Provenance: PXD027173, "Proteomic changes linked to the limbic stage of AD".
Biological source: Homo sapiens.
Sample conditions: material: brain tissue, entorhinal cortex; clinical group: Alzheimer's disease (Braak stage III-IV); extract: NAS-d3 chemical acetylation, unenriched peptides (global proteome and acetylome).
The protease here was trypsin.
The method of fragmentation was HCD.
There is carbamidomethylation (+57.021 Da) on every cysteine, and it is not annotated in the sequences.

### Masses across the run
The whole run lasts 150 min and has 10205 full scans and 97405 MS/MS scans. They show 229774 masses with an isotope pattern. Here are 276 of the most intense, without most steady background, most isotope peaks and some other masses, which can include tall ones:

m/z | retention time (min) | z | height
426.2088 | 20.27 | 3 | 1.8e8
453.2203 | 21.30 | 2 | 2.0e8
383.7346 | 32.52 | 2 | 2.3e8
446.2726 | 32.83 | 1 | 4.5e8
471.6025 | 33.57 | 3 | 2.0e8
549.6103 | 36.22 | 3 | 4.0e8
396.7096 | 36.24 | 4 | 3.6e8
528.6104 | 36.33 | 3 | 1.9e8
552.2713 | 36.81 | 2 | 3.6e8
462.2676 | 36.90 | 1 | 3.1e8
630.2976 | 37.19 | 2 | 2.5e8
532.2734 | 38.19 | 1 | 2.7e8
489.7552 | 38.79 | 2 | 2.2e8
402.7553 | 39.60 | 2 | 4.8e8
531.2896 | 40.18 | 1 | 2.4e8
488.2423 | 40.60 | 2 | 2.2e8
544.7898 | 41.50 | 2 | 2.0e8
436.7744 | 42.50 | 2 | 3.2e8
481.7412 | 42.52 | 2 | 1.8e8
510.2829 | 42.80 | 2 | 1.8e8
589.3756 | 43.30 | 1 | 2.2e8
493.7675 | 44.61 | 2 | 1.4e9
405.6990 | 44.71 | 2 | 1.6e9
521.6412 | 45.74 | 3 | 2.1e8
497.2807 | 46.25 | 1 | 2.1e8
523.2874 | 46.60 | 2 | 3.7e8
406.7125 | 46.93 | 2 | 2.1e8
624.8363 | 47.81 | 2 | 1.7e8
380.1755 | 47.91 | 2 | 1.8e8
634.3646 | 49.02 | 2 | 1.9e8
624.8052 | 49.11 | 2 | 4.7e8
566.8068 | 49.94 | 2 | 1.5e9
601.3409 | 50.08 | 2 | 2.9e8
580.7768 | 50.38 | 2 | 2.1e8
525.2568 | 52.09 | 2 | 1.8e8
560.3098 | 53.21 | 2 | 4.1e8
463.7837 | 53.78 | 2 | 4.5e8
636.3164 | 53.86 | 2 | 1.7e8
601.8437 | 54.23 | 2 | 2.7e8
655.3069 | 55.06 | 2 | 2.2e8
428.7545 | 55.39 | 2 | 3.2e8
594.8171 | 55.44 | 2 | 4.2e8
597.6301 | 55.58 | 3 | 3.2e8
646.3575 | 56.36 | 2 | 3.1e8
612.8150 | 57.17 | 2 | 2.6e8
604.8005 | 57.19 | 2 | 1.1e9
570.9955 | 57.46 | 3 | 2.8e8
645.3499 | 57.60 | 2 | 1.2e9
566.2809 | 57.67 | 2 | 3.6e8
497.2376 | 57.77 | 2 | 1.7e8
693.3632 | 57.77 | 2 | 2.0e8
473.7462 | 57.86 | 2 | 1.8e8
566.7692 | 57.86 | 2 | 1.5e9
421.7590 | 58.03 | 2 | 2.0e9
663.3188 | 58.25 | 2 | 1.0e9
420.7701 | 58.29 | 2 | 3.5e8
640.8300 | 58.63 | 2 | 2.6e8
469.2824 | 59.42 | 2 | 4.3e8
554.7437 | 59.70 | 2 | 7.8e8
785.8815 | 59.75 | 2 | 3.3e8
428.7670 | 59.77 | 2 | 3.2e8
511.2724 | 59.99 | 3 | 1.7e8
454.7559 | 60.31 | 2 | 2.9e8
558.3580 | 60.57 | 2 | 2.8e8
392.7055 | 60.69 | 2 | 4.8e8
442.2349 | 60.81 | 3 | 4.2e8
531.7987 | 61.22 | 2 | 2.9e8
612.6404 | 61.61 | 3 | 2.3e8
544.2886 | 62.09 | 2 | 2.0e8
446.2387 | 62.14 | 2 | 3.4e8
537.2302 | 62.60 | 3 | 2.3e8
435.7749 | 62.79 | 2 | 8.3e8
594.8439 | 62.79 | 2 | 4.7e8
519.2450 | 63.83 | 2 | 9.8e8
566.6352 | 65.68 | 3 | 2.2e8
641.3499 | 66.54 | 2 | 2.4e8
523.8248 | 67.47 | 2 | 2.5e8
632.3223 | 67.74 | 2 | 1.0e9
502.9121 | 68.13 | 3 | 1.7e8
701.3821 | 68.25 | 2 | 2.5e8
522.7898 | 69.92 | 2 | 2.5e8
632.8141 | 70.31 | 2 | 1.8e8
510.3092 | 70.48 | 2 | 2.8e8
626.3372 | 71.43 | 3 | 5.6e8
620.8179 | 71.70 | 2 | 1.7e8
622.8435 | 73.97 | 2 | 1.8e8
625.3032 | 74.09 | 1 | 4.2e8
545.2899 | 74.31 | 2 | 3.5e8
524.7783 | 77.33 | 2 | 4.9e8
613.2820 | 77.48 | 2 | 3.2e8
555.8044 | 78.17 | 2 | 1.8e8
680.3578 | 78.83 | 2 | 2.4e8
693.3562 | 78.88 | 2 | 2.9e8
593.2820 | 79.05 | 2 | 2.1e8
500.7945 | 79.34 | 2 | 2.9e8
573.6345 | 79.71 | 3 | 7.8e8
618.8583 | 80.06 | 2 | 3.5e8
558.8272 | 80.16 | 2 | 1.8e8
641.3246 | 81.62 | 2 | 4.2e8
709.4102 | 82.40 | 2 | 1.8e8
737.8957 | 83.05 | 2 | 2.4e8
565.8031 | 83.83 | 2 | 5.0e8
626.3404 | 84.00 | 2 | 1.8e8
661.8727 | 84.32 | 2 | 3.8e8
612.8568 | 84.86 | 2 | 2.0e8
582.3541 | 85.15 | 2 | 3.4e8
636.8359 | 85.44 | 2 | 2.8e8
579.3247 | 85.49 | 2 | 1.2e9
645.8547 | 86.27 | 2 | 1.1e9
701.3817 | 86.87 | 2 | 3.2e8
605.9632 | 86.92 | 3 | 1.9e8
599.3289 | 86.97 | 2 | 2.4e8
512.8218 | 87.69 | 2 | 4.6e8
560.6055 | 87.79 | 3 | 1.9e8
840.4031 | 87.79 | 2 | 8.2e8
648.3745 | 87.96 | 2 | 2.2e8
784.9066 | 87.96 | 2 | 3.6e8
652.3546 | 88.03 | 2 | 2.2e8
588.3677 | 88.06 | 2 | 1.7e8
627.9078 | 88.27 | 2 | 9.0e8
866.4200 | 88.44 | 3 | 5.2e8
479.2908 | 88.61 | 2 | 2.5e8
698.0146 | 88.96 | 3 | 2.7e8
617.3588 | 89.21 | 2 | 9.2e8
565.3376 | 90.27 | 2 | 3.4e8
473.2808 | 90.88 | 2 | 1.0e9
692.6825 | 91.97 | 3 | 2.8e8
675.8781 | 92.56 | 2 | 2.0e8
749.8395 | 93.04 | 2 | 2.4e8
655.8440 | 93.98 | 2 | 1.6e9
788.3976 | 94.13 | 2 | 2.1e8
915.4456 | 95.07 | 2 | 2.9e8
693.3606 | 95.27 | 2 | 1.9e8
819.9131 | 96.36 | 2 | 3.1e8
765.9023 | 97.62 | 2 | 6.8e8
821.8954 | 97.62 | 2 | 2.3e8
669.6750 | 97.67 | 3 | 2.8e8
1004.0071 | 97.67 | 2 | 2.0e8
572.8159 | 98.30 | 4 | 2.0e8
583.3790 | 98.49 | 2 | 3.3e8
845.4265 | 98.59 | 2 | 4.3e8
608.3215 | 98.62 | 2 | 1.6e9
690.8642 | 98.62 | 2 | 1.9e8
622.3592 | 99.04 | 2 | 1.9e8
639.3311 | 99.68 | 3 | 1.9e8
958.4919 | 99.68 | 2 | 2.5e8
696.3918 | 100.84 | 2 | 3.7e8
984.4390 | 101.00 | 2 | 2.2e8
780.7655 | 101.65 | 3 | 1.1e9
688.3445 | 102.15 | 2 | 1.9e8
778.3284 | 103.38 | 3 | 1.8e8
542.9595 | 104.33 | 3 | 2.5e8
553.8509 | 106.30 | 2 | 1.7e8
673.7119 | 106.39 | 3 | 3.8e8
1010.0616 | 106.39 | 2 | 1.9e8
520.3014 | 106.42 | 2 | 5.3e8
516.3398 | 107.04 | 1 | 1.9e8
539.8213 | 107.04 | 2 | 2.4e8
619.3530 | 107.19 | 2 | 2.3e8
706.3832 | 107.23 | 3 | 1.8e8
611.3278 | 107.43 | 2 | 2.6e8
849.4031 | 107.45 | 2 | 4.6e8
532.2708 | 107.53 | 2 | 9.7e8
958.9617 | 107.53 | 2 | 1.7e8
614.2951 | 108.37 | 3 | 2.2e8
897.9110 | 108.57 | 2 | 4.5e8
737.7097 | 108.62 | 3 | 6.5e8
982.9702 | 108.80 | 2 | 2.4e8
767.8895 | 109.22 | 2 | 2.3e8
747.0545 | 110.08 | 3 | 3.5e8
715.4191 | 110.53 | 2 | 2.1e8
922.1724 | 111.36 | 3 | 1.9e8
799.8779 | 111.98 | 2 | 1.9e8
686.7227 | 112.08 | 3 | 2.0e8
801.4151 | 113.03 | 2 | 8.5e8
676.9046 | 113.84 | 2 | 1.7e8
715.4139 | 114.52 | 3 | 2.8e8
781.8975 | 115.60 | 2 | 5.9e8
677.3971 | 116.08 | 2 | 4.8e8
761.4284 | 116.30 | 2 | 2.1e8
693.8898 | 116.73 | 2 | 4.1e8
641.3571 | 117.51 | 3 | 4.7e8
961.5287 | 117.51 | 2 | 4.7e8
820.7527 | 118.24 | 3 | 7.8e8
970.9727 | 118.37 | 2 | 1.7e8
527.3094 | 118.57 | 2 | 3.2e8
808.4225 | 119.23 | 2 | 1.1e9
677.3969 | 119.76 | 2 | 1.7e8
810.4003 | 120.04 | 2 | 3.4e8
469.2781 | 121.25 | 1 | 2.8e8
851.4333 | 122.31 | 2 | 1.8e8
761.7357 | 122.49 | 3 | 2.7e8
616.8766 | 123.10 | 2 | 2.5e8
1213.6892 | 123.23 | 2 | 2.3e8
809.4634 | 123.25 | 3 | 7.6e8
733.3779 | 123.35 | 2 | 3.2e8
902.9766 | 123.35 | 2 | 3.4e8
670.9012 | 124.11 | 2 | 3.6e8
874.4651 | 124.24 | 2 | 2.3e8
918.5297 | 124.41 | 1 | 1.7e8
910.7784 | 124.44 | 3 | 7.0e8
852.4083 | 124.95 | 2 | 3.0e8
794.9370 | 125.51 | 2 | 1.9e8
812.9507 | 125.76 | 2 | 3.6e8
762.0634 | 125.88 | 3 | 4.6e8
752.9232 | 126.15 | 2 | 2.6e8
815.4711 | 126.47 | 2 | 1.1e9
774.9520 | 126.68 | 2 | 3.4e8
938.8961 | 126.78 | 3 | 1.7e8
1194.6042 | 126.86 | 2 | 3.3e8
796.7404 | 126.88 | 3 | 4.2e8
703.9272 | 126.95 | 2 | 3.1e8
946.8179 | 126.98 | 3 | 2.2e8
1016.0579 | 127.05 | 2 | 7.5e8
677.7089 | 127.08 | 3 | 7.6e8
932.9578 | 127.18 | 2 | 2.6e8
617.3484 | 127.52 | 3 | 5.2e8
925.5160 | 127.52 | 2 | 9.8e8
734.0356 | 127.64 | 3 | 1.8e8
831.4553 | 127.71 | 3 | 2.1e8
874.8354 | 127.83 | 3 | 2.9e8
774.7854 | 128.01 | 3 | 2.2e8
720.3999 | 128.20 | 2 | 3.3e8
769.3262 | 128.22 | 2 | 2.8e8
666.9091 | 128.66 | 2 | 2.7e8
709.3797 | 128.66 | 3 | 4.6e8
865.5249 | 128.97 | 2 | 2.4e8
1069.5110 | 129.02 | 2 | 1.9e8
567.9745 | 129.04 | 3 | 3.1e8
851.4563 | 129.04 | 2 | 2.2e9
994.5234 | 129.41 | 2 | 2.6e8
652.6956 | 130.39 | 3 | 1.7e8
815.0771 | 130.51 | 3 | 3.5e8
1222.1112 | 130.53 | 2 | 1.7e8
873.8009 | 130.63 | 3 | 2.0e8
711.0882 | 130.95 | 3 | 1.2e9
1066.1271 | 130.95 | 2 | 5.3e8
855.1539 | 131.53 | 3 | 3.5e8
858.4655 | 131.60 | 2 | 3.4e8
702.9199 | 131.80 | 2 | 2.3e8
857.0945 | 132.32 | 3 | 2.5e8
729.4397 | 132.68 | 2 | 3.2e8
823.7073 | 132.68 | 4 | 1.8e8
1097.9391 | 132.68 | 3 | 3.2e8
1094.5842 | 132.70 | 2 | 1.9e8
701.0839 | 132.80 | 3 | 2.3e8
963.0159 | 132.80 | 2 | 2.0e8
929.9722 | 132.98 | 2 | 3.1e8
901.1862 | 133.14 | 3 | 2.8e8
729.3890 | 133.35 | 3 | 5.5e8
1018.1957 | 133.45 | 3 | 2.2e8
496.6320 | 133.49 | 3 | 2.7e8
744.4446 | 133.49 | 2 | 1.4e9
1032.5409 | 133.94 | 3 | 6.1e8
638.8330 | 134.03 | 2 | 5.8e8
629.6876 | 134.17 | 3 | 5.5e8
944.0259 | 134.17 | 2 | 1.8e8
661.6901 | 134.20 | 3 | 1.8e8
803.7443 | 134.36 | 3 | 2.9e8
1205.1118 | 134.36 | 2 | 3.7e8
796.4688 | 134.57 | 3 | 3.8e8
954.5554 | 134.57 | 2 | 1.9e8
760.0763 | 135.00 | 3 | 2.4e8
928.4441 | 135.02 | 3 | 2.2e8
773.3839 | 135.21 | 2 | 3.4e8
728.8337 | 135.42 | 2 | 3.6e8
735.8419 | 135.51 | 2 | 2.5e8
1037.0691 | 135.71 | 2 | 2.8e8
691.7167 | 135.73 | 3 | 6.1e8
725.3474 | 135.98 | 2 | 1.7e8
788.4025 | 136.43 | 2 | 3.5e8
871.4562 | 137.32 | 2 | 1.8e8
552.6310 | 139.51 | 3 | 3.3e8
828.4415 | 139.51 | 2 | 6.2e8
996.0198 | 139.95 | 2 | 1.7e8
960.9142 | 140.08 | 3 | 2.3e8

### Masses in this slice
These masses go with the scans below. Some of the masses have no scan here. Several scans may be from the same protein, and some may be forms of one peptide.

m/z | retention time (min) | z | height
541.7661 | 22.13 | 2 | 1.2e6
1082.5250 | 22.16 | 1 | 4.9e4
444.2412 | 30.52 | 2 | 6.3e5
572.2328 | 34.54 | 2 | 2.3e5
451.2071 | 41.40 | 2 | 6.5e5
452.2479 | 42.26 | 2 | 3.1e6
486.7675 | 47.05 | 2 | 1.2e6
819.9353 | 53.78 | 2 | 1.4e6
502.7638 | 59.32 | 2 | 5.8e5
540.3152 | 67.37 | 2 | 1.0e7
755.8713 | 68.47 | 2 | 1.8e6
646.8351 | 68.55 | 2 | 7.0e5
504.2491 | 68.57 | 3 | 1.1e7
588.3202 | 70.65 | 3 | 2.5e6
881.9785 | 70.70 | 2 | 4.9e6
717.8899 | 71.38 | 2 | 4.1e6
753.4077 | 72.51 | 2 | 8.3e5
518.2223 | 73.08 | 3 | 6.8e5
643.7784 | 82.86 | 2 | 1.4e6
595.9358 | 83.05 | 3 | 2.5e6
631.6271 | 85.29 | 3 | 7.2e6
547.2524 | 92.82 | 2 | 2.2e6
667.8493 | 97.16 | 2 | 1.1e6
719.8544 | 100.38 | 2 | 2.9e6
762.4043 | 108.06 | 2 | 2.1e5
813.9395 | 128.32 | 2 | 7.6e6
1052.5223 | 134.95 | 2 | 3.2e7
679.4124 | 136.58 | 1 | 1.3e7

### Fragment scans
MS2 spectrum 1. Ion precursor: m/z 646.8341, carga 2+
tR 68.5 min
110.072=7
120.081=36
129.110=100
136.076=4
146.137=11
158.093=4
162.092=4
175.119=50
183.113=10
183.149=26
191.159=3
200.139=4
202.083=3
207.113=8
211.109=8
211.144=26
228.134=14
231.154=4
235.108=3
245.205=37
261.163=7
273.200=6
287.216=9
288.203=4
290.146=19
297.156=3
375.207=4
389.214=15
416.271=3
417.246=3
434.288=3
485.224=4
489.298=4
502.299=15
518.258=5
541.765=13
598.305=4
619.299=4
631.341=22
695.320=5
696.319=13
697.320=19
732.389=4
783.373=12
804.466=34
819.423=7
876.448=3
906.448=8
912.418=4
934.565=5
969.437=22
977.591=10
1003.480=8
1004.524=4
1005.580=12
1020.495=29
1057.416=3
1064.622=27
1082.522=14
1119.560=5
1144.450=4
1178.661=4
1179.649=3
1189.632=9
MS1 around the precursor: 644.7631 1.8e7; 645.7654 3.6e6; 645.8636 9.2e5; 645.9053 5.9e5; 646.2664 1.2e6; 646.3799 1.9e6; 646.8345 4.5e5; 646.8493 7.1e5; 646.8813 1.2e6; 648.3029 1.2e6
Ions assigned: 175.12 y1; 183.15 a2; 211.14 b2; 969.44 y8; 290.15 y2; 1082.52 y9; 541.77 y9^2+; 783.37 y6; 110.07 immonium H; 518.26 y4; 485.22 y8^2+; 158.09 y1-NH3; 912.42 y7; 598.31 y10^2+
Call: PLIGEHQVEDR 99%
From: Synapsin-2 (SYN2, Q92777)

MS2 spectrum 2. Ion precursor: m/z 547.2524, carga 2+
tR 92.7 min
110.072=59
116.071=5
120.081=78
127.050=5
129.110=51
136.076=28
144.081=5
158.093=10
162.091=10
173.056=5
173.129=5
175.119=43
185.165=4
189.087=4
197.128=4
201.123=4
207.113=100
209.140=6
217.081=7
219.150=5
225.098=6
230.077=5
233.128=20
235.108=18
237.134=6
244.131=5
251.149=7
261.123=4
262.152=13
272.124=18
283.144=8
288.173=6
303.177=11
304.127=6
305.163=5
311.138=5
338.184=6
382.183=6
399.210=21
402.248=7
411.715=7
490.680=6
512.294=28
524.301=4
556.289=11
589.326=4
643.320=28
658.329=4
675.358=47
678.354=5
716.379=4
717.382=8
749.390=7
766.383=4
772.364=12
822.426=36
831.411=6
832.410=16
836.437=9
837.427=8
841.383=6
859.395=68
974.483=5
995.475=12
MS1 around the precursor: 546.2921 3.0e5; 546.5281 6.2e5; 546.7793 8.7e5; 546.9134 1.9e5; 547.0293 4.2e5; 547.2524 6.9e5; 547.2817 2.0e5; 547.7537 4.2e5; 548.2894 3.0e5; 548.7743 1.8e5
Ions assigned: 207.11 a2; 120.08 immonium F; 859.40 y7; 175.12 y1; 643.32 y5; 235.11 b2; 772.36 y6; 556.29 y4; 158.09 y1-NH3; 304.13 b3-H2O; 841.38 y7-H2O; 305.16 y2-NH3
Call: SFSESSFFR 99%
From: Synapsin-2 (SYN2, Q92777)

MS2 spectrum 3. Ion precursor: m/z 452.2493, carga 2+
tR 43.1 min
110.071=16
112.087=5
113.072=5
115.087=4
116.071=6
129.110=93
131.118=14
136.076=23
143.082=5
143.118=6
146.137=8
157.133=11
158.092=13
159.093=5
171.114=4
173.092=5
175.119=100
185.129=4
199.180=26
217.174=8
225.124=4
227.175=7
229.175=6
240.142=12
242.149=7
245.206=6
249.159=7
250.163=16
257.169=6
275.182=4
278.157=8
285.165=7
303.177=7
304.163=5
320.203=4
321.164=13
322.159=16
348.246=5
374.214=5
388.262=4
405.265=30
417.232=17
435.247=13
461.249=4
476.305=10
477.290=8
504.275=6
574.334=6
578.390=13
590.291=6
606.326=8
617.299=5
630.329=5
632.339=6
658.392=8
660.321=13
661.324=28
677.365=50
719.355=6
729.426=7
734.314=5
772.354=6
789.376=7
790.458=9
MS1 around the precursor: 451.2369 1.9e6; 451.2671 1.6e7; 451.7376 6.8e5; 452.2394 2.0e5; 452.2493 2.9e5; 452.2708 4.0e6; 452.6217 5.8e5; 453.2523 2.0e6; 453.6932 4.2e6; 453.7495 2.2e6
Ions assigned: 175.12 y1; 158.09 y1-NH3; 504.28 y4; 632.34 y5; 112.09 immonium R-NH3
Call: GTLQLESR 70%
From: Arf-GAP with SH3 domain, ANK repeat and PH domain-containing protein 3 (ASAP3, Q8TDY4), if the peptide is right

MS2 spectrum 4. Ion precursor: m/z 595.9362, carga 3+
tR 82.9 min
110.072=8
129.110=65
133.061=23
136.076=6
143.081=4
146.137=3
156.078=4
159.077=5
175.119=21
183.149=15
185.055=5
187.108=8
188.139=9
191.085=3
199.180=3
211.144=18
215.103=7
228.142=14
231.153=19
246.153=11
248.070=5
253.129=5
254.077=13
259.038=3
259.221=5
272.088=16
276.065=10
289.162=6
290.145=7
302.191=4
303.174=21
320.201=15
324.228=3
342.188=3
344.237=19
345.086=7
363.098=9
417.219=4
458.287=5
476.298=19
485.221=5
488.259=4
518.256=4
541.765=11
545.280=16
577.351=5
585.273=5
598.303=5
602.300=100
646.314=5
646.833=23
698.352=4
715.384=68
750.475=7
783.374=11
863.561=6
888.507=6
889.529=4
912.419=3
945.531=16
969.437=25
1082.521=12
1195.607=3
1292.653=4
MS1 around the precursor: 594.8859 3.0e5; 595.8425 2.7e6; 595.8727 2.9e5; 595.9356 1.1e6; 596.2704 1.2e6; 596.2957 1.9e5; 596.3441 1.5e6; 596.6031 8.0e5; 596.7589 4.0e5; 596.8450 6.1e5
Against scan 1, this peptide measures about 493.13 Da heavier. The peaks in common include that scan's y4, y6, y7, y8, y8^2+, y9, y9^2+ and y10^2+.
Ions assigned: 969.44 y8; 646.83 y11^2+; 175.12 y1; 1082.52 y9; 541.77 y9^2+; 783.37 y6; 276.07 b2; 363.10 b3; 110.07 immonium H; 345.09 b3-H2O; 290.15 y2; 598.30 y10^2+; 248.07 a2; 485.22 y8^2+; 646.31 y5; 518.26 y4; 1292.65 y11; 912.42 y7; 1195.61 y10; 324.23 int. PLI
Call: DCSMPLIGEHQVEDR 99%
From: Synapsin-2 (SYN2, Q92777)

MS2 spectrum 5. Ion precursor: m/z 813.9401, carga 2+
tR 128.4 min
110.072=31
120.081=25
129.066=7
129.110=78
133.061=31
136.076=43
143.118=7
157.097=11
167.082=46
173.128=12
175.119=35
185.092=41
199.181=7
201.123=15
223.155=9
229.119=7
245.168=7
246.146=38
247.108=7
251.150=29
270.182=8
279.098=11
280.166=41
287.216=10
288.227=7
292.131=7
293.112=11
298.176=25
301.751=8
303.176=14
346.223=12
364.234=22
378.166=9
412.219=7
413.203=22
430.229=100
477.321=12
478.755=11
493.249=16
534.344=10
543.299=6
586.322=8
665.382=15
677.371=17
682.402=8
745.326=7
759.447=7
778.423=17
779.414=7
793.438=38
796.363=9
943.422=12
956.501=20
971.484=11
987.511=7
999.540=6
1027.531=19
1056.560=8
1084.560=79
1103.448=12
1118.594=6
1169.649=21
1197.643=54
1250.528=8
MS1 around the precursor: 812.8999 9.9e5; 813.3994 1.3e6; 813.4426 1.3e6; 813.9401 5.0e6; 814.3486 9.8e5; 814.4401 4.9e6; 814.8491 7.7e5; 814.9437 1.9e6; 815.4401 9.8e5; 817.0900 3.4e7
Ions assigned: 430.23 y4; 1084.56 b10; 1197.64 b11; 167.08 int. PS-H2O; 136.08 immonium Y; 280.17 int. LPS-H2O; 185.09 int. PS; 793.44 b7; 246.15 y2; 133.06 y1; 110.07 immonium H; 251.15 b2; 298.18 int. LPS; 413.20 y4-NH3; 364.23 b3; 1169.65 a11; 956.50 b8; 1027.53 b9; 201.12 int. SI; 665.38 b6; 346.22 b3-H2O; 173.13 int. SI-CO; 477.32 b4; 157.10 int. PS-CO; 478.76 b8^2+; 534.34 b5; 223.16 a2; 1056.56 a10; 292.13 int. QY; 229.12 y2-NH3; 412.22 y4-H2O; 129.07 int. AG; 999.54 a9
Call: HLIIGMQYAGLPSIN 99%
From: Synapsin-2 (SYN2, Q92777)

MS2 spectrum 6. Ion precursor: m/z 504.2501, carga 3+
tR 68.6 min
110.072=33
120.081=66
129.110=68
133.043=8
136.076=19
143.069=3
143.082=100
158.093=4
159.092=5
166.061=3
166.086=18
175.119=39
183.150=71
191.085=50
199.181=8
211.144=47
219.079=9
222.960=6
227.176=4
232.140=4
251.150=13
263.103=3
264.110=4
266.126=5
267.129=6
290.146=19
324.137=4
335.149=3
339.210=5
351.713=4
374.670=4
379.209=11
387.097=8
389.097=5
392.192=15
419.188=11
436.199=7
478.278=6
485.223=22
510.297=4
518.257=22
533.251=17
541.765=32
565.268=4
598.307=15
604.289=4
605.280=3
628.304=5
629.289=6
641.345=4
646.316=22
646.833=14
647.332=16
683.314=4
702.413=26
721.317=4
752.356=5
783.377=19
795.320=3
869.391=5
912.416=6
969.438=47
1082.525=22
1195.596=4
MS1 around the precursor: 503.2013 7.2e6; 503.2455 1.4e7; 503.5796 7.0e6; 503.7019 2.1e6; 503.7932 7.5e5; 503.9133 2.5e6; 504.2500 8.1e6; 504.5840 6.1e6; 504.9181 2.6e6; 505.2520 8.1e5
Compared with scan 1, the neutral mass is about 218.07 Da heavier. The two peak together, so the shorter may have broken off the longer in the ion source. The peaks in common include that scan's y4, y6, y7, y8, y8^2+, y9, y9^2+ and y10^2+.
Ions assigned: 183.15 int. PL-CO; 191.09 a2; 969.44 y8; 211.14 int. PL; 175.12 y1; 110.07 immonium H; 541.77 y9^2+; 646.32 y5; 1082.53 y9; 485.22 y8^2+; 518.26 y4; 290.15 y2; 783.38 y6; 533.25 y9-NH3^2+; 647.33 y11^2+ isotope; 598.31 y10^2+; 392.19 y6^2+; 646.83 y11^2+; 419.19 y3; 219.08 b2; 199.18 int. LI-CO; 629.29 y5-NH3; 912.42 y7; 266.13 int. HQ; 628.30 y5-H2O; 227.18 int. LI; 1195.60 y10; 158.09 y1-NH3
Call: SMPLIGEHQVEDR 99%
From: Synapsin-2 (SYN2, Q92777)

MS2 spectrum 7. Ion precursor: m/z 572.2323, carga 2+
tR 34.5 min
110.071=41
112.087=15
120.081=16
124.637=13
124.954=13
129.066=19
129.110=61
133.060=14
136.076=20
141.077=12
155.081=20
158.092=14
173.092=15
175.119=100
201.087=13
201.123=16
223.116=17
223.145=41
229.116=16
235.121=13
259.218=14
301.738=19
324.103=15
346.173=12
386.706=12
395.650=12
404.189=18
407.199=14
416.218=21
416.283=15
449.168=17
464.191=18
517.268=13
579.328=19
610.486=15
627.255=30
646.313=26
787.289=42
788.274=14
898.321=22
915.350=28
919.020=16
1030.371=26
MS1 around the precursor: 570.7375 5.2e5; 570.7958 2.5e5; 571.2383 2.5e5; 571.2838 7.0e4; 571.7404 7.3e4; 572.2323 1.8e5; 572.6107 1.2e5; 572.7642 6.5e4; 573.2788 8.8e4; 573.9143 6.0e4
Ions assigned: 175.12 y1; 787.29 y5; 627.26 y4; 915.35 y6; 1030.37 y7; 898.32 y6-NH3; 136.08 immonium Y; 464.19 y3; 449.17 y6-H2O^2+; 229.12 b2; 201.12 a2; 112.09 immonium R-NH3; 158.09 y1-NH3
Call: LDQCYCER 95%
From: Protein kinase C-binding protein NELL2 (NELL2, Q99435)

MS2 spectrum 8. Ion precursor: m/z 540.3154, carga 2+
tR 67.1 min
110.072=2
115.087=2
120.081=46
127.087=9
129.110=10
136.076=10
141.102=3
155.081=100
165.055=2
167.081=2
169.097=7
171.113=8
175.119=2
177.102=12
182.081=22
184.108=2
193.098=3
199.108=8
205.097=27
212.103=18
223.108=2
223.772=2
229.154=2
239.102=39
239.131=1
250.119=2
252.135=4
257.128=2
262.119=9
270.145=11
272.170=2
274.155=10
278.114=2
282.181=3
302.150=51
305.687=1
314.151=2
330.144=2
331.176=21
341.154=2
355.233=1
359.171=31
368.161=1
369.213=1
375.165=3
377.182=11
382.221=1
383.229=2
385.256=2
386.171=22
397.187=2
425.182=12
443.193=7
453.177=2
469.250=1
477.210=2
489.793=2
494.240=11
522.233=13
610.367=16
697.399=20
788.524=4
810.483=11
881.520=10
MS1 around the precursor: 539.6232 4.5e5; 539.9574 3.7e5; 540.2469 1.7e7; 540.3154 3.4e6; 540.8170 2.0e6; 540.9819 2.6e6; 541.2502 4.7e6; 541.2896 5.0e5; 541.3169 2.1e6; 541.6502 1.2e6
Ions assigned: 697.40 y6; 610.37 y5; 810.48 y7; 270.15 b3; 881.52 y8; 199.11 b2; 171.11 a2; 252.14 b3-H2O; 385.26 y3; 383.23 b4; 229.15 y2; 489.79 y9^2+; 355.23 a4; 305.69 y5^2+
Call: TPALSPQRPL 90%
From: Synapsin-2 (SYN2, Q92777)

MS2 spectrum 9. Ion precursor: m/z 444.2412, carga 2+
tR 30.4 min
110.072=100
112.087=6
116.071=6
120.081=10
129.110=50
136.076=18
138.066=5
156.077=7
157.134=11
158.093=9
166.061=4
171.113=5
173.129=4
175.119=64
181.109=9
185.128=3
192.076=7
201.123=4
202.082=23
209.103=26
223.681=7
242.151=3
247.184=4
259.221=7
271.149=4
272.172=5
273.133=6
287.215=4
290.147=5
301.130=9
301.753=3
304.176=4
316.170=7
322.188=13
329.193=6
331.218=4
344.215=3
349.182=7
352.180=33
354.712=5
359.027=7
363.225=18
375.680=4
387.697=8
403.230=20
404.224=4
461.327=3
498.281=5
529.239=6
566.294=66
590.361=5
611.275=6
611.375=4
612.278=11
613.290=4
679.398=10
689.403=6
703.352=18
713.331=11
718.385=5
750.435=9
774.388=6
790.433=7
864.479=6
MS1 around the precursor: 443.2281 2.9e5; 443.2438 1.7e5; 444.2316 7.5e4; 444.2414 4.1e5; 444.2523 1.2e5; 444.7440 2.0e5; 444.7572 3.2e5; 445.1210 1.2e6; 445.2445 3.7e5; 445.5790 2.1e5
Ions assigned: 110.07 immonium H; 566.29 y4; 175.12 y1; 352.18 y5^2+; 209.10 int. AH; 403.23 y3; 703.35 y5; 136.08 immonium Y; 322.19 b3; 157.13 a2; 181.11 int. AH-CO; 158.09 y1-NH3; 301.13 int. HY; 387.70 y6^2+; 273.13 int. HY-CO; 112.09 immonium R-NH3; 774.39 y6; 529.24 int. HYID; 290.15 y2; 304.18 b3-H2O; 185.13 b2
Call: LAHYIDR 55% / IAHYLDR 35%
The I/L forms fit the peaks equally well.
From: Lamin-B2 (LMNB2, Q03252) (or a close relative)

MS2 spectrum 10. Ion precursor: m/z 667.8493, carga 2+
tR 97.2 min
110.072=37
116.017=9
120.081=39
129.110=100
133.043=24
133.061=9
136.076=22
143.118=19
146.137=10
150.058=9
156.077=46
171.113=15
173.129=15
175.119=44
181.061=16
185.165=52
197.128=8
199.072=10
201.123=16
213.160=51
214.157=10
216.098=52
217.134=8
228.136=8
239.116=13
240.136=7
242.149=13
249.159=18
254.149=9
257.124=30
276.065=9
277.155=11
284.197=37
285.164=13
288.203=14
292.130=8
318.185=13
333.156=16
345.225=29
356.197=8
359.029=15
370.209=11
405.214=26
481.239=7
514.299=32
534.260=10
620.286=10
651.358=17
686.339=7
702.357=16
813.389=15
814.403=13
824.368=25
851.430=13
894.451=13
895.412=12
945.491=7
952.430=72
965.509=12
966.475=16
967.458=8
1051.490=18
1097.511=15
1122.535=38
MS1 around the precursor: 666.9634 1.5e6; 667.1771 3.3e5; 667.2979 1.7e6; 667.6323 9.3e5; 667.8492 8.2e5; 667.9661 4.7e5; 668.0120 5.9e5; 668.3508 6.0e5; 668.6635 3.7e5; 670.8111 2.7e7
Ions assigned: 952.43 y9; 185.17 a2; 213.16 b2; 175.12 y1; 120.08 immonium F; 1122.54 y11; 284.20 b3; 345.23 y3; 824.37 y7; 133.04 immonium C(cam); 1051.49 y10; 333.16 int. GAGF; 288.20 y2; 895.41 y8; 620.29 y5; 228.14 int. AVG
Call: IVAVGAGFCDGLR 99%
From: Glycerol-3-phosphate dehydrogenase 1-like protein (GPD1L, Q8N335)

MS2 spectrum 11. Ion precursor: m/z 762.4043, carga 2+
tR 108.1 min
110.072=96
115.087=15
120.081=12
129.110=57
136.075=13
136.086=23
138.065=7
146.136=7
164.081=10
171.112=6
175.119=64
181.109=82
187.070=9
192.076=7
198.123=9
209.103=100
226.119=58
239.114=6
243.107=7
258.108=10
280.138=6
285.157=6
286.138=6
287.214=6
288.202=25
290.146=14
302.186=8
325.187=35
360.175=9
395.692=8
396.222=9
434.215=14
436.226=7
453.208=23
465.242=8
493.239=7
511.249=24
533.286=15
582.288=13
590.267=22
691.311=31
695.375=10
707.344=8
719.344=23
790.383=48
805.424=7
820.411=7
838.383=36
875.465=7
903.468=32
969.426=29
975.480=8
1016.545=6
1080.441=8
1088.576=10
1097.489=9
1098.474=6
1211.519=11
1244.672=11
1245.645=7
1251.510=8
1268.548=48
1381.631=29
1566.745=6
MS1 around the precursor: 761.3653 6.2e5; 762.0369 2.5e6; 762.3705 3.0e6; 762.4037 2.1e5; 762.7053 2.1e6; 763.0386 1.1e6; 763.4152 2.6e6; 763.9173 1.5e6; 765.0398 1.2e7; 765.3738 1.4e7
Ions assigned: 110.07 immonium H; 175.12 y1; 115.09 a2; 1244.67 y11; 1088.58 y9; 975.48 y8; 436.23 b5; 280.14 b3
Call: AAHGVLLQALDEMR 85%
From: Immunity-related GTPase family Q protein (IRGQ, Q8WZA9)

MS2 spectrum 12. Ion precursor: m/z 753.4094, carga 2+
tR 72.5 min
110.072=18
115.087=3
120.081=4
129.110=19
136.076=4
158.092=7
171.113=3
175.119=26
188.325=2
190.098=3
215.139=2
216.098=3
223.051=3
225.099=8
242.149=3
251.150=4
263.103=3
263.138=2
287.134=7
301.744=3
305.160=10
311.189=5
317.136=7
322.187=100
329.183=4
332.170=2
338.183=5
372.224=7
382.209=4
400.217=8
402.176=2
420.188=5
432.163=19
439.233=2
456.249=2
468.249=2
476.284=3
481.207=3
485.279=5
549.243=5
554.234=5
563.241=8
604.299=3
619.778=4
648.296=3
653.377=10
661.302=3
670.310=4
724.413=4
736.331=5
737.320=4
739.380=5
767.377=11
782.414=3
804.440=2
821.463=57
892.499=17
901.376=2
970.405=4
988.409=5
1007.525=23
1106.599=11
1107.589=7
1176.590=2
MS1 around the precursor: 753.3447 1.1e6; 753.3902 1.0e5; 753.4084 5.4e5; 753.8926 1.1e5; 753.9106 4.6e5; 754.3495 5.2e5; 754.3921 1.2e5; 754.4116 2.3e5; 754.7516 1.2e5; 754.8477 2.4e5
Ions assigned: 821.46 y9; 175.12 y1; 1007.53 y11; 892.50 y10; 1106.60 y12; 653.38 y7; 400.22 b5; 372.22 a5; 158.09 y1-NH3; 287.13 b4; 485.28 y5; 382.21 b5-H2O; 329.18 int. SAGL; 724.41 y8; 242.15 int. AGL; 782.41 b9; 216.10 int. SAG; 468.25 y5-NH3; 804.44 y9-NH3
Call: ASAGLVDAPAPAPAAAR 99%
From: Synapsin-2 (SYN2, Q92777)

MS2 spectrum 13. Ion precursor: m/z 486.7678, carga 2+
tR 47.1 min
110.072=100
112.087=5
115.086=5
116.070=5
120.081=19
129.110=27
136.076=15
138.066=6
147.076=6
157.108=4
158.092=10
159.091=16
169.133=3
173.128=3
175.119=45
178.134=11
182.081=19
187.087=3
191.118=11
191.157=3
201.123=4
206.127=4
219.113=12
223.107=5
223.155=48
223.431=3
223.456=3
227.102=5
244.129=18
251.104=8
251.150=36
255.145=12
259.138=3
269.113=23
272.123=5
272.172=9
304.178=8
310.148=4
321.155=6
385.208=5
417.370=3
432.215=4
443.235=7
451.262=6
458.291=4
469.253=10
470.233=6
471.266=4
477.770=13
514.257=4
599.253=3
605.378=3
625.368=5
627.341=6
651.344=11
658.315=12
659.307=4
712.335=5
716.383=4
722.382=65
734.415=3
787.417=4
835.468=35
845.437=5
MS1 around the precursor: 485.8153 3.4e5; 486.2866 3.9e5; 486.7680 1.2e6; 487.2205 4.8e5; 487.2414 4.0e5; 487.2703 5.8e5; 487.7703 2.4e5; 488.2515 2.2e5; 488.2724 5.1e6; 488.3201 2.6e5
Ions assigned: 110.07 immonium H; 722.38 y6; 223.16 a2; 175.12 y1; 251.15 b2; 835.47 y7; 136.08 immonium Y; 651.34 y5; 158.09 y1-NH3; 304.18 b3-H2O; 451.26 y3; 321.16 y2-NH3; 385.21 int. LAAE; 112.09 immonium R-NH3; 272.12 int. AAE; 157.11 y1-H2O
Call: HLAAELYR 98%
From: Exportin-1 (XPO1, O14980)

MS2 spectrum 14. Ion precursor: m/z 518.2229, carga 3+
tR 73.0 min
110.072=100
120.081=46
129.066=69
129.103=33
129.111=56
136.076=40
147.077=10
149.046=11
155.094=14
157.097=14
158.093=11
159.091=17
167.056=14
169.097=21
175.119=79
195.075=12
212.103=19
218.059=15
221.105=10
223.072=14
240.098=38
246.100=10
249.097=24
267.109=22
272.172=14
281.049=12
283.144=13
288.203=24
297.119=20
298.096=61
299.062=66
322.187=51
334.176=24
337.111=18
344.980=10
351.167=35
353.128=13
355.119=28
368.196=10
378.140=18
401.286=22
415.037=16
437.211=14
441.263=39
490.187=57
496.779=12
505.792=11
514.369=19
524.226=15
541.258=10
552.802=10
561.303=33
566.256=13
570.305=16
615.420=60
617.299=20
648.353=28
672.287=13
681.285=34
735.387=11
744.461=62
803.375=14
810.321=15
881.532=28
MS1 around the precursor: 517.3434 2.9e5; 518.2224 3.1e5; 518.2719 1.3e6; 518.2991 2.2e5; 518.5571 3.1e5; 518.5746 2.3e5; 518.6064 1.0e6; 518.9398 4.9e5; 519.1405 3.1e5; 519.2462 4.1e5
Ions assigned: 110.07 immonium H; 175.12 y1; 322.19 y2; 120.08 immonium F; 681.29 y5; 249.10 b2-NH3; 524.23 b5-NH3; 810.32 y6; 437.21 y3; 672.29 b6; 566.26 y4; 158.09 y1-NH3; 541.26 b5
Call: QHAFGMAEN(+0.98)EDFR 99%
From: Synapsin-2 (SYN2, Q92777)

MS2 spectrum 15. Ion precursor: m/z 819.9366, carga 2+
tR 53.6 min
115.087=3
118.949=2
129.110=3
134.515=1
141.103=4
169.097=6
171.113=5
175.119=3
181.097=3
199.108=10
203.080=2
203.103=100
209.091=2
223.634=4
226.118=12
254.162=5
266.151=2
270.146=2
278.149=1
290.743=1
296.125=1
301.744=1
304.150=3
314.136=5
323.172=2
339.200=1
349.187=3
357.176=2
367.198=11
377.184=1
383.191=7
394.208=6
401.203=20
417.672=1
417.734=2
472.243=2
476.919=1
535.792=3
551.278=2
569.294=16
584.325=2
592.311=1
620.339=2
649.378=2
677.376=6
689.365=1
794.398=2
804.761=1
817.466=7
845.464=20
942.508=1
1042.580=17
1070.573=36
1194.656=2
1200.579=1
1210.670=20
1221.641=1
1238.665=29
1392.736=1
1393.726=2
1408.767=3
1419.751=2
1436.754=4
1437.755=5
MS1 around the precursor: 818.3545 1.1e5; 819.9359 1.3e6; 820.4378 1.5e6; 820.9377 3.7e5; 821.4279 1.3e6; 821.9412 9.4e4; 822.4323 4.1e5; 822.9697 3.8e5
Ions assigned: 203.10 y2; 1070.57 b11; 1238.67 b13; 845.46 b9; 1210.67 a13; 401.20 y4; 1042.58 a11; 569.29 y6; 226.12 int. PQ; 367.20 int. PAPT; 199.11 int. PT; 383.19 y4-H2O; 817.47 a9; 394.21 int. PAPQ; 169.10 int. PA; 677.38 b7; 254.16 b2; 171.11 int. PT-CO; 1437.76 b15 isotope; 1436.75 b15; 141.10 int. PA-CO; 304.15 y3; 1408.77 a15; 181.10 int. PT-H2O; 535.79 b11^2+; 266.15 int. PPA; 551.28 y6-H2O; 794.40 y8; 649.38 a7; 270.15 int. APT; 1419.75 b15-NH3; 472.24 y5; 323.17 int. PQP; 1221.64 b13-NH3; 942.51 b10; 592.31 int. PQPAPT
Call: RPPPASAPAPQPAPTPS 99%
From: Synapsin-2 (SYN2, Q92777)

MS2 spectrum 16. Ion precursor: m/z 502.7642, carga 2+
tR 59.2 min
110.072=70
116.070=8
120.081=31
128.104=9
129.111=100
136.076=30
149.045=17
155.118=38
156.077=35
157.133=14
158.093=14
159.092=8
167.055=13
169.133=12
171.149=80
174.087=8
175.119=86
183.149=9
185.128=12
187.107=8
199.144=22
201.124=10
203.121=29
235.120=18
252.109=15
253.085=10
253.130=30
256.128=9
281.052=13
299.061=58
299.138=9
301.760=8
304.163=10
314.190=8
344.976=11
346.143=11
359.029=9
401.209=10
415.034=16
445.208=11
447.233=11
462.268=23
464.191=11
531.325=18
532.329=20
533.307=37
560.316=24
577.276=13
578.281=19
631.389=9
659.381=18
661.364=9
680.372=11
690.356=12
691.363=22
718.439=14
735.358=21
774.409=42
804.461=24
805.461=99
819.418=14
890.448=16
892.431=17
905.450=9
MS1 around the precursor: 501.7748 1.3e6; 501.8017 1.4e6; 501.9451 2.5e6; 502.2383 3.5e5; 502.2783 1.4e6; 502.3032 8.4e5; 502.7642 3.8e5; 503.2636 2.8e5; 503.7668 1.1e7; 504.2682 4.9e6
Ions assigned: 175.12 y1; 774.41 y7; 203.12 a2; 560.32 y5; 659.38 y6; 158.09 y1-NH3; 447.23 y4; 445.21 b4; 346.14 b3; 905.45 y8
Call: VMDVINSAR 99%
From: CDP-diacylglycerol--glycerol-3-phosphate 3-phosphatidyltransferase, mitochondrial (PGS1, Q32NB8)

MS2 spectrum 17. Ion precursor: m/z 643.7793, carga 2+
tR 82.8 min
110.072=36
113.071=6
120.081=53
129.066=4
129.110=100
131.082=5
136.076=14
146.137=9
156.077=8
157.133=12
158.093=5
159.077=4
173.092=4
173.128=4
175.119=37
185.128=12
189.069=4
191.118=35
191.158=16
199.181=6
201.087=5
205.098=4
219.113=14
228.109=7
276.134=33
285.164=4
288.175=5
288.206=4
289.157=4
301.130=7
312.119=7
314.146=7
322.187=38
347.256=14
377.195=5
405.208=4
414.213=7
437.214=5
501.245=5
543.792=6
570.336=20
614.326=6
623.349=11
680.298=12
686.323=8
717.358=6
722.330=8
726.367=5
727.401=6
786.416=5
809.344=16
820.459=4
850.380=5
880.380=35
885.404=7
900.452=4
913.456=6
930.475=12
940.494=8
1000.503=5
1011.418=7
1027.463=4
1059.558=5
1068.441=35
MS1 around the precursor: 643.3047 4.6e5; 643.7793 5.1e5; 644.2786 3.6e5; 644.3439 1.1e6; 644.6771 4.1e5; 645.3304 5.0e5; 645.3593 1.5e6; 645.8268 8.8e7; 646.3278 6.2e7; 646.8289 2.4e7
Compared with scan 14, this peptide measures about 266.10 Da lighter. The peaks in common include that scan's y1, y2 and y3.
Ions assigned: 120.08 immonium F; 322.19 y2; 175.12 y1; 1068.44 y9; 191.12 a2; 880.38 y7; 276.13 b3; 809.34 y6; 219.11 b2; 680.30 y5; 1011.42 y8; 437.21 y3; 158.09 y1-NH3; 201.09 int. AE; 189.07 int. GM; 173.09 int. AE-CO; 205.10 int. FG
Call: AFGMAENEDFR 99%
From: Synapsin-2 (SYN2, Q92777)

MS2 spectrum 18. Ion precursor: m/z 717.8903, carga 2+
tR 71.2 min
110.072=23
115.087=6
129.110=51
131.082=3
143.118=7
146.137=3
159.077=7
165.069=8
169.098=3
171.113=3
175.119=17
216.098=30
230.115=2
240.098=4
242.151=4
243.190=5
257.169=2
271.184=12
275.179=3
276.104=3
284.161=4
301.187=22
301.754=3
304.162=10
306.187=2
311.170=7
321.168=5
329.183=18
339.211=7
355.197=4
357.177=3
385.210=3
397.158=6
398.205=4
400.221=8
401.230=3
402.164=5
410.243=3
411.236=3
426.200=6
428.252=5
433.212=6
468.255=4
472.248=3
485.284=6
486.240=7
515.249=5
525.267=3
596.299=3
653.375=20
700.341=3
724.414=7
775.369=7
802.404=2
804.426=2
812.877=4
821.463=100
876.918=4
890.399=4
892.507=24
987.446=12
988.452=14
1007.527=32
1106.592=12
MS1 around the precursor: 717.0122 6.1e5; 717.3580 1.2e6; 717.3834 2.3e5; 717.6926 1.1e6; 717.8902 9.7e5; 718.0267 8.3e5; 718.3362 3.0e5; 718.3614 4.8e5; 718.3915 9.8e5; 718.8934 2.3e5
Against scan 12, the neutral mass is about 71.04 Da lighter. Shared peaks include that scan's y1, y5, y7, y8, y9, y10, y11 and y12. Shifted by that mass: scan 12's b4 to 216.10 (b3 here), b5 to 329.18 (b4 here).
Ions assigned: 821.46 y9; 1007.53 y11; 216.10 b3; 892.51 y10; 301.19 a4; 653.38 y7; 329.18 b4; 175.12 y1; 1106.59 y12; 159.08 b2; 143.12 int. GL-CO; 724.41 y8; 311.17 b4-H2O; 485.28 y5; 428.25 b5; 468.26 y5-NH3; 242.15 int. AGL; 131.08 a2; 525.27 b6-H2O; 169.10 int. AP; 596.30 b7-H2O; 411.24 y9^2+; 171.11 int. GL; 385.21 int. GLVD; 410.24 b5-H2O
Call: SAGLVDAPAPAPAAAR 99%
From: Synapsin-2 (SYN2, Q92777)

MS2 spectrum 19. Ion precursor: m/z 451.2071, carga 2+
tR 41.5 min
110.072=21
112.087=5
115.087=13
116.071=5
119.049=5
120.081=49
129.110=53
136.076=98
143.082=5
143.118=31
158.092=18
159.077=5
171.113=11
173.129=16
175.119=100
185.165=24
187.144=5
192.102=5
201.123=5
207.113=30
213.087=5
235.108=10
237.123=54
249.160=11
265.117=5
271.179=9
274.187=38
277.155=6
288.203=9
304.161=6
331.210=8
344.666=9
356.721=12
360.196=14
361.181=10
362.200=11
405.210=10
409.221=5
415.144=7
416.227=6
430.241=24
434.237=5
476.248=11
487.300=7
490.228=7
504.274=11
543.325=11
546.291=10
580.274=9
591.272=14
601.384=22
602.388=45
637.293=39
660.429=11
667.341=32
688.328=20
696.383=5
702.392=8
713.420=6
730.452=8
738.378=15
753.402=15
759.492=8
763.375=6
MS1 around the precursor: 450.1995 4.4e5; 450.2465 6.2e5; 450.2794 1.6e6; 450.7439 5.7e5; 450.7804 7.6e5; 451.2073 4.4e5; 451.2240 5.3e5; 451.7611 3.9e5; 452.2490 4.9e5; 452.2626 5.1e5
Ions assigned: 175.12 y1; 136.08 immonium Y; 237.12 a2; 120.08 immonium F; 637.29 y5; 158.09 y1-NH3; 361.18 y3; 490.23 y4; 304.16 y2; 265.12 b2; 112.09 immonium R-NH3
Call: TYFEGER 95%
From: Protein kinase C-binding protein NELL2 (NELL2, Q99435)

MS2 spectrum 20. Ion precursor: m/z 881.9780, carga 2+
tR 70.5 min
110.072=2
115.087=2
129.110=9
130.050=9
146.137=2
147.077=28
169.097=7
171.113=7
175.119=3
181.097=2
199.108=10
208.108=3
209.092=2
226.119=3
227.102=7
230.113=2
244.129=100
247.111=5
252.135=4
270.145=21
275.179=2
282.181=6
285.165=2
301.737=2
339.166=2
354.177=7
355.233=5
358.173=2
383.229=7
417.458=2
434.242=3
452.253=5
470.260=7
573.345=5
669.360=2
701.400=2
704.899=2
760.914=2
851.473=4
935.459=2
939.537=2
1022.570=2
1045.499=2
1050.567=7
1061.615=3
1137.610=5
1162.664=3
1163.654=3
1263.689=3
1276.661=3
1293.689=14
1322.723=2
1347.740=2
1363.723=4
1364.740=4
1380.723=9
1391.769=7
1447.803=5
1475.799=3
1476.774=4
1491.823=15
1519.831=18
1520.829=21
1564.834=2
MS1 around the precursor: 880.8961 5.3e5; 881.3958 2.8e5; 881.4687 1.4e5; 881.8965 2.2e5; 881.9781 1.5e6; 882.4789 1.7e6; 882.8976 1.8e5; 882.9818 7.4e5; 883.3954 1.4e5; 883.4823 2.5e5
Against scan 8, this peptide measures about 683.33 Da heavier. The peaks in common include scan 8's b2, b3 and b4. Shifted by that mass: scan 8's y5 to 1293.69 (y11 here), y6 to 1380.72 (y12 here), y8 to 1564.83 (y14 here).
Ions assigned: 244.13 y2; 147.08 y1; 270.15 b3; 1520.83 b14 isotope; 1519.83 b14; 1491.82 a14; 1293.69 y11; 199.11 b2; 130.05 y1-NH3; 1380.72 y12; 470.26 b5; 383.23 b4; 227.10 y2-NH3; 169.10 int. PA; 354.18 y3-H2O; 171.11 a2; 1391.77 b13; 1050.57 y9-H2O; 282.18 int. PAL; 355.23 a4; 452.25 b5-H2O; 851.47 b8; 252.14 b3-H2O; 1476.77 y13-NH3; 1475.80 y13-H2O; 1263.69 b12; 1276.66 y11-NH3; 1162.66 b11; 1061.62 b10; 226.12 y2-H2O; 181.10 b2-H2O; 285.17 int. QR; 1564.83 y14; 358.17 int. TQQ; 230.11 int. TQ; 669.36 int. PLTTQQ
Call: TPALSPQRPLTTQQPQ 99%
From: Synapsin-2 (SYN2, Q92777)

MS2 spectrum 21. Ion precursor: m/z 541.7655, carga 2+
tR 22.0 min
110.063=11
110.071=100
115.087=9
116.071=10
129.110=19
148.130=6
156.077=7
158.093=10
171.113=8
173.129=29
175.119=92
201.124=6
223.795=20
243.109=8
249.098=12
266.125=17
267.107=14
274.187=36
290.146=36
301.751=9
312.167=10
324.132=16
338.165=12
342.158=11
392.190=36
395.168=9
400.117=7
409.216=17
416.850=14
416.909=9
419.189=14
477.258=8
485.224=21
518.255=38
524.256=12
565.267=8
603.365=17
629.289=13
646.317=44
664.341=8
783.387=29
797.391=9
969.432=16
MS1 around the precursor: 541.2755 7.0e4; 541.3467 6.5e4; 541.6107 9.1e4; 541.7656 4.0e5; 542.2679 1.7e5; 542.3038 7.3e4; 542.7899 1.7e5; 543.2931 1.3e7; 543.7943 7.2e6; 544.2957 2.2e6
Compared with scan 1, the neutral mass is about 210.14 Da lighter. Recurring here: scan 1's y1, y2, y4, y8 and y8^2+.
Ions assigned: 110.07 immonium H; 175.12 y1; 646.32 y5; 518.26 y4; 290.15 y2; 392.19 y6^2+; 485.22 y8^2+; 266.13 int. HQ; 324.13 int. GEH; 969.43 y8; 419.19 y3; 267.11 int. EH; 629.29 y5-NH3; 249.10 int. EH-H2O; 158.09 y1-NH3; 395.17 int. EHQ; 171.11 b2; 664.34 b6
Call: IGEHQVEDR 99%
From: Synapsin-2 (SYN2, Q92777)

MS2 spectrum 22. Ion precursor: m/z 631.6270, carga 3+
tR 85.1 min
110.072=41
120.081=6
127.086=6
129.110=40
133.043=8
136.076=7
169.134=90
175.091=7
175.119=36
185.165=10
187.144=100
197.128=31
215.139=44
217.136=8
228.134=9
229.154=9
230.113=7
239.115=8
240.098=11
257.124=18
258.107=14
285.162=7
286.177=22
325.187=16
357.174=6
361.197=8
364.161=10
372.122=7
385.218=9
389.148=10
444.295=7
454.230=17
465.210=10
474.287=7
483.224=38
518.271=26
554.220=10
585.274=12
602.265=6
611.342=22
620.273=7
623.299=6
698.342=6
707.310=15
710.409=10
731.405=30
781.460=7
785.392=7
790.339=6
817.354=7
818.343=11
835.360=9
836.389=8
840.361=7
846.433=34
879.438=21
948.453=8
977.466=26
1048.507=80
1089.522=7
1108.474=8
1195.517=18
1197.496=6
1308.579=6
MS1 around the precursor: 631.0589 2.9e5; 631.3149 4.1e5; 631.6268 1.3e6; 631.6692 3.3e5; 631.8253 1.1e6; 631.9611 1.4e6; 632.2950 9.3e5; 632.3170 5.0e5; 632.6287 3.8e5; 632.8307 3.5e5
Ions assigned: 169.13 a2; 110.07 immonium H; 483.22 y4; 197.13 b2; 1195.52 y10; 257.12 y2; 454.23 b4; 325.19 b3; 707.31 y6; 585.27 b5; 818.34 y7-NH3; 465.21 y4-H2O; 389.15 int. QEM; 364.16 int. HPE; 835.36 y7; 133.04 immonium C(cam); 1108.47 y9; 239.12 y2-H2O; 948.45 y8; 785.39 b7; 817.35 y7-H2O; 840.36 y14-NH3^2+; 620.27 y5; 357.17 int. VQE; 602.27 y5-H2O; 698.34 b6; 1308.58 y11
Call: PVQEMLSCLQSHPEHT 99%
From: Glycerol-3-phosphate dehydrogenase 1-like protein (GPD1L, Q8N335)

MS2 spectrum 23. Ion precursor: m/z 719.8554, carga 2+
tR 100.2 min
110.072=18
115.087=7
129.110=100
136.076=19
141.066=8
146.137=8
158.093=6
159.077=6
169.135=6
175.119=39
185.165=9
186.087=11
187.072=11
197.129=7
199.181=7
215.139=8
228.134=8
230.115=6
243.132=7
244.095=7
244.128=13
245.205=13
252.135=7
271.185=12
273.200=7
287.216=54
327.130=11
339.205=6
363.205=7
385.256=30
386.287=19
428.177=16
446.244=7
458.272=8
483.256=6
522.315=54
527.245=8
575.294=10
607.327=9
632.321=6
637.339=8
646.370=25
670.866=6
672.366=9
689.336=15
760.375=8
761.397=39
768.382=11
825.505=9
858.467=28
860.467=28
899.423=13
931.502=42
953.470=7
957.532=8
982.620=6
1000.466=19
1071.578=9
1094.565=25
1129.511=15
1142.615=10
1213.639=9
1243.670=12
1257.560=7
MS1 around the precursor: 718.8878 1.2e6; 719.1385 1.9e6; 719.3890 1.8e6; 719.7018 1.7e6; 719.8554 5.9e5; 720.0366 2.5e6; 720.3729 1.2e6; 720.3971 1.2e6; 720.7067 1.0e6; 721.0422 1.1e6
Ions assigned: 931.50 y8; 761.40 y6; 175.12 y1; 860.47 y7; 646.37 y5; 1094.57 y9; 136.08 immonium Y; 187.07 b2; 327.13 b4-H2O; 244.10 b3; 158.09 y1-NH3; 159.08 a2
Call: ADGTYAVDMQVLR 99%
From: Synapsin-2 (SYN2, Q92777)

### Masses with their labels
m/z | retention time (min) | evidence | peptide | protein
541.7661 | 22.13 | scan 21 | IGEHQVEDR | SYN2
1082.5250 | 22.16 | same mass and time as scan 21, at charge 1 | IGEHQVEDR | SYN2
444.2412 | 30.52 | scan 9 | LAHYIDR (I or L uncertain) | LMNB2 (or a close relative)
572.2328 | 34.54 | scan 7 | LDQCYCER | NELL2
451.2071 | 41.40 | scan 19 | TYFEGER | NELL2
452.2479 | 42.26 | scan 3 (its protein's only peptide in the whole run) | GTLQLESR (uncertain) | ASAP3, if the peptide is right (rests on one peptide)
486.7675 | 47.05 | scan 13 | HLAAELYR | XPO1
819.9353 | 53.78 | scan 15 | RPPPASAPAPQPAPTPS | SYN2
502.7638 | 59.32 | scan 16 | VMDVINSAR | PGS1
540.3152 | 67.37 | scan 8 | TPALSPQRPL | SYN2
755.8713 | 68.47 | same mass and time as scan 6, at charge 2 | SMPLIGEHQVEDR | SYN2
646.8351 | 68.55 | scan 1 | PLIGEHQVEDR | SYN2
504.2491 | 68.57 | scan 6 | SMPLIGEHQVEDR | SYN2
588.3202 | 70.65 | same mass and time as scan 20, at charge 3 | TPALSPQRPLTTQQPQ | SYN2
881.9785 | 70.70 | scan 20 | TPALSPQRPLTTQQPQ | SYN2
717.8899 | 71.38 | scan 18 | SAGLVDAPAPAPAAAR | SYN2
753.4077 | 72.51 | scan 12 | ASAGLVDAPAPAPAAAR | SYN2
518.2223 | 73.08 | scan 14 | QHAFGMAEN(+0.98)EDFR | SYN2
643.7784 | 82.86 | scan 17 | AFGMAENEDFR | SYN2
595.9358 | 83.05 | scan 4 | DCSMPLIGEHQVEDR | SYN2
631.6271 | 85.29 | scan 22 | PVQEMLSCLQSHPEHT | GPD1L
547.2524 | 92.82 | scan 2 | SFSESSFFR | SYN2
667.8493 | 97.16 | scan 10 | IVAVGAGFCDGLR | GPD1L
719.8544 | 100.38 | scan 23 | ADGTYAVDMQVLR | SYN2
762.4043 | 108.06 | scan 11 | AAHGVLLQALDEMR | IRGQ
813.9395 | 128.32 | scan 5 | HLIIGMQYAGLPSIN | SYN2
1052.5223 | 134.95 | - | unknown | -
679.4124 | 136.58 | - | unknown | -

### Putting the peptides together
- Scans 1, 2, 4, 5, 6, 8, 12, 14, 15, 17, 18, 20, 21 and 23: 14 peptides of Synapsin-2 (SYN2, Q92777). These scans cover residues 61-77, 95-111, 157-169, 187-214, 389-403, 421-436 and 548-556 of its 582 residues.
- Scans 7 and 19: 2 peptides of Protein kinase C-binding protein NELL2 (NELL2, Q99435). These scans cover residues 265-272 and 340-346 of its 816 residues.
- Scans 10 and 22: 2 peptides of Glycerol-3-phosphate dehydrogenase 1-like protein (GPD1L, Q8N335). These scans cover residues 208-220 and 336-351 of its 351 residues.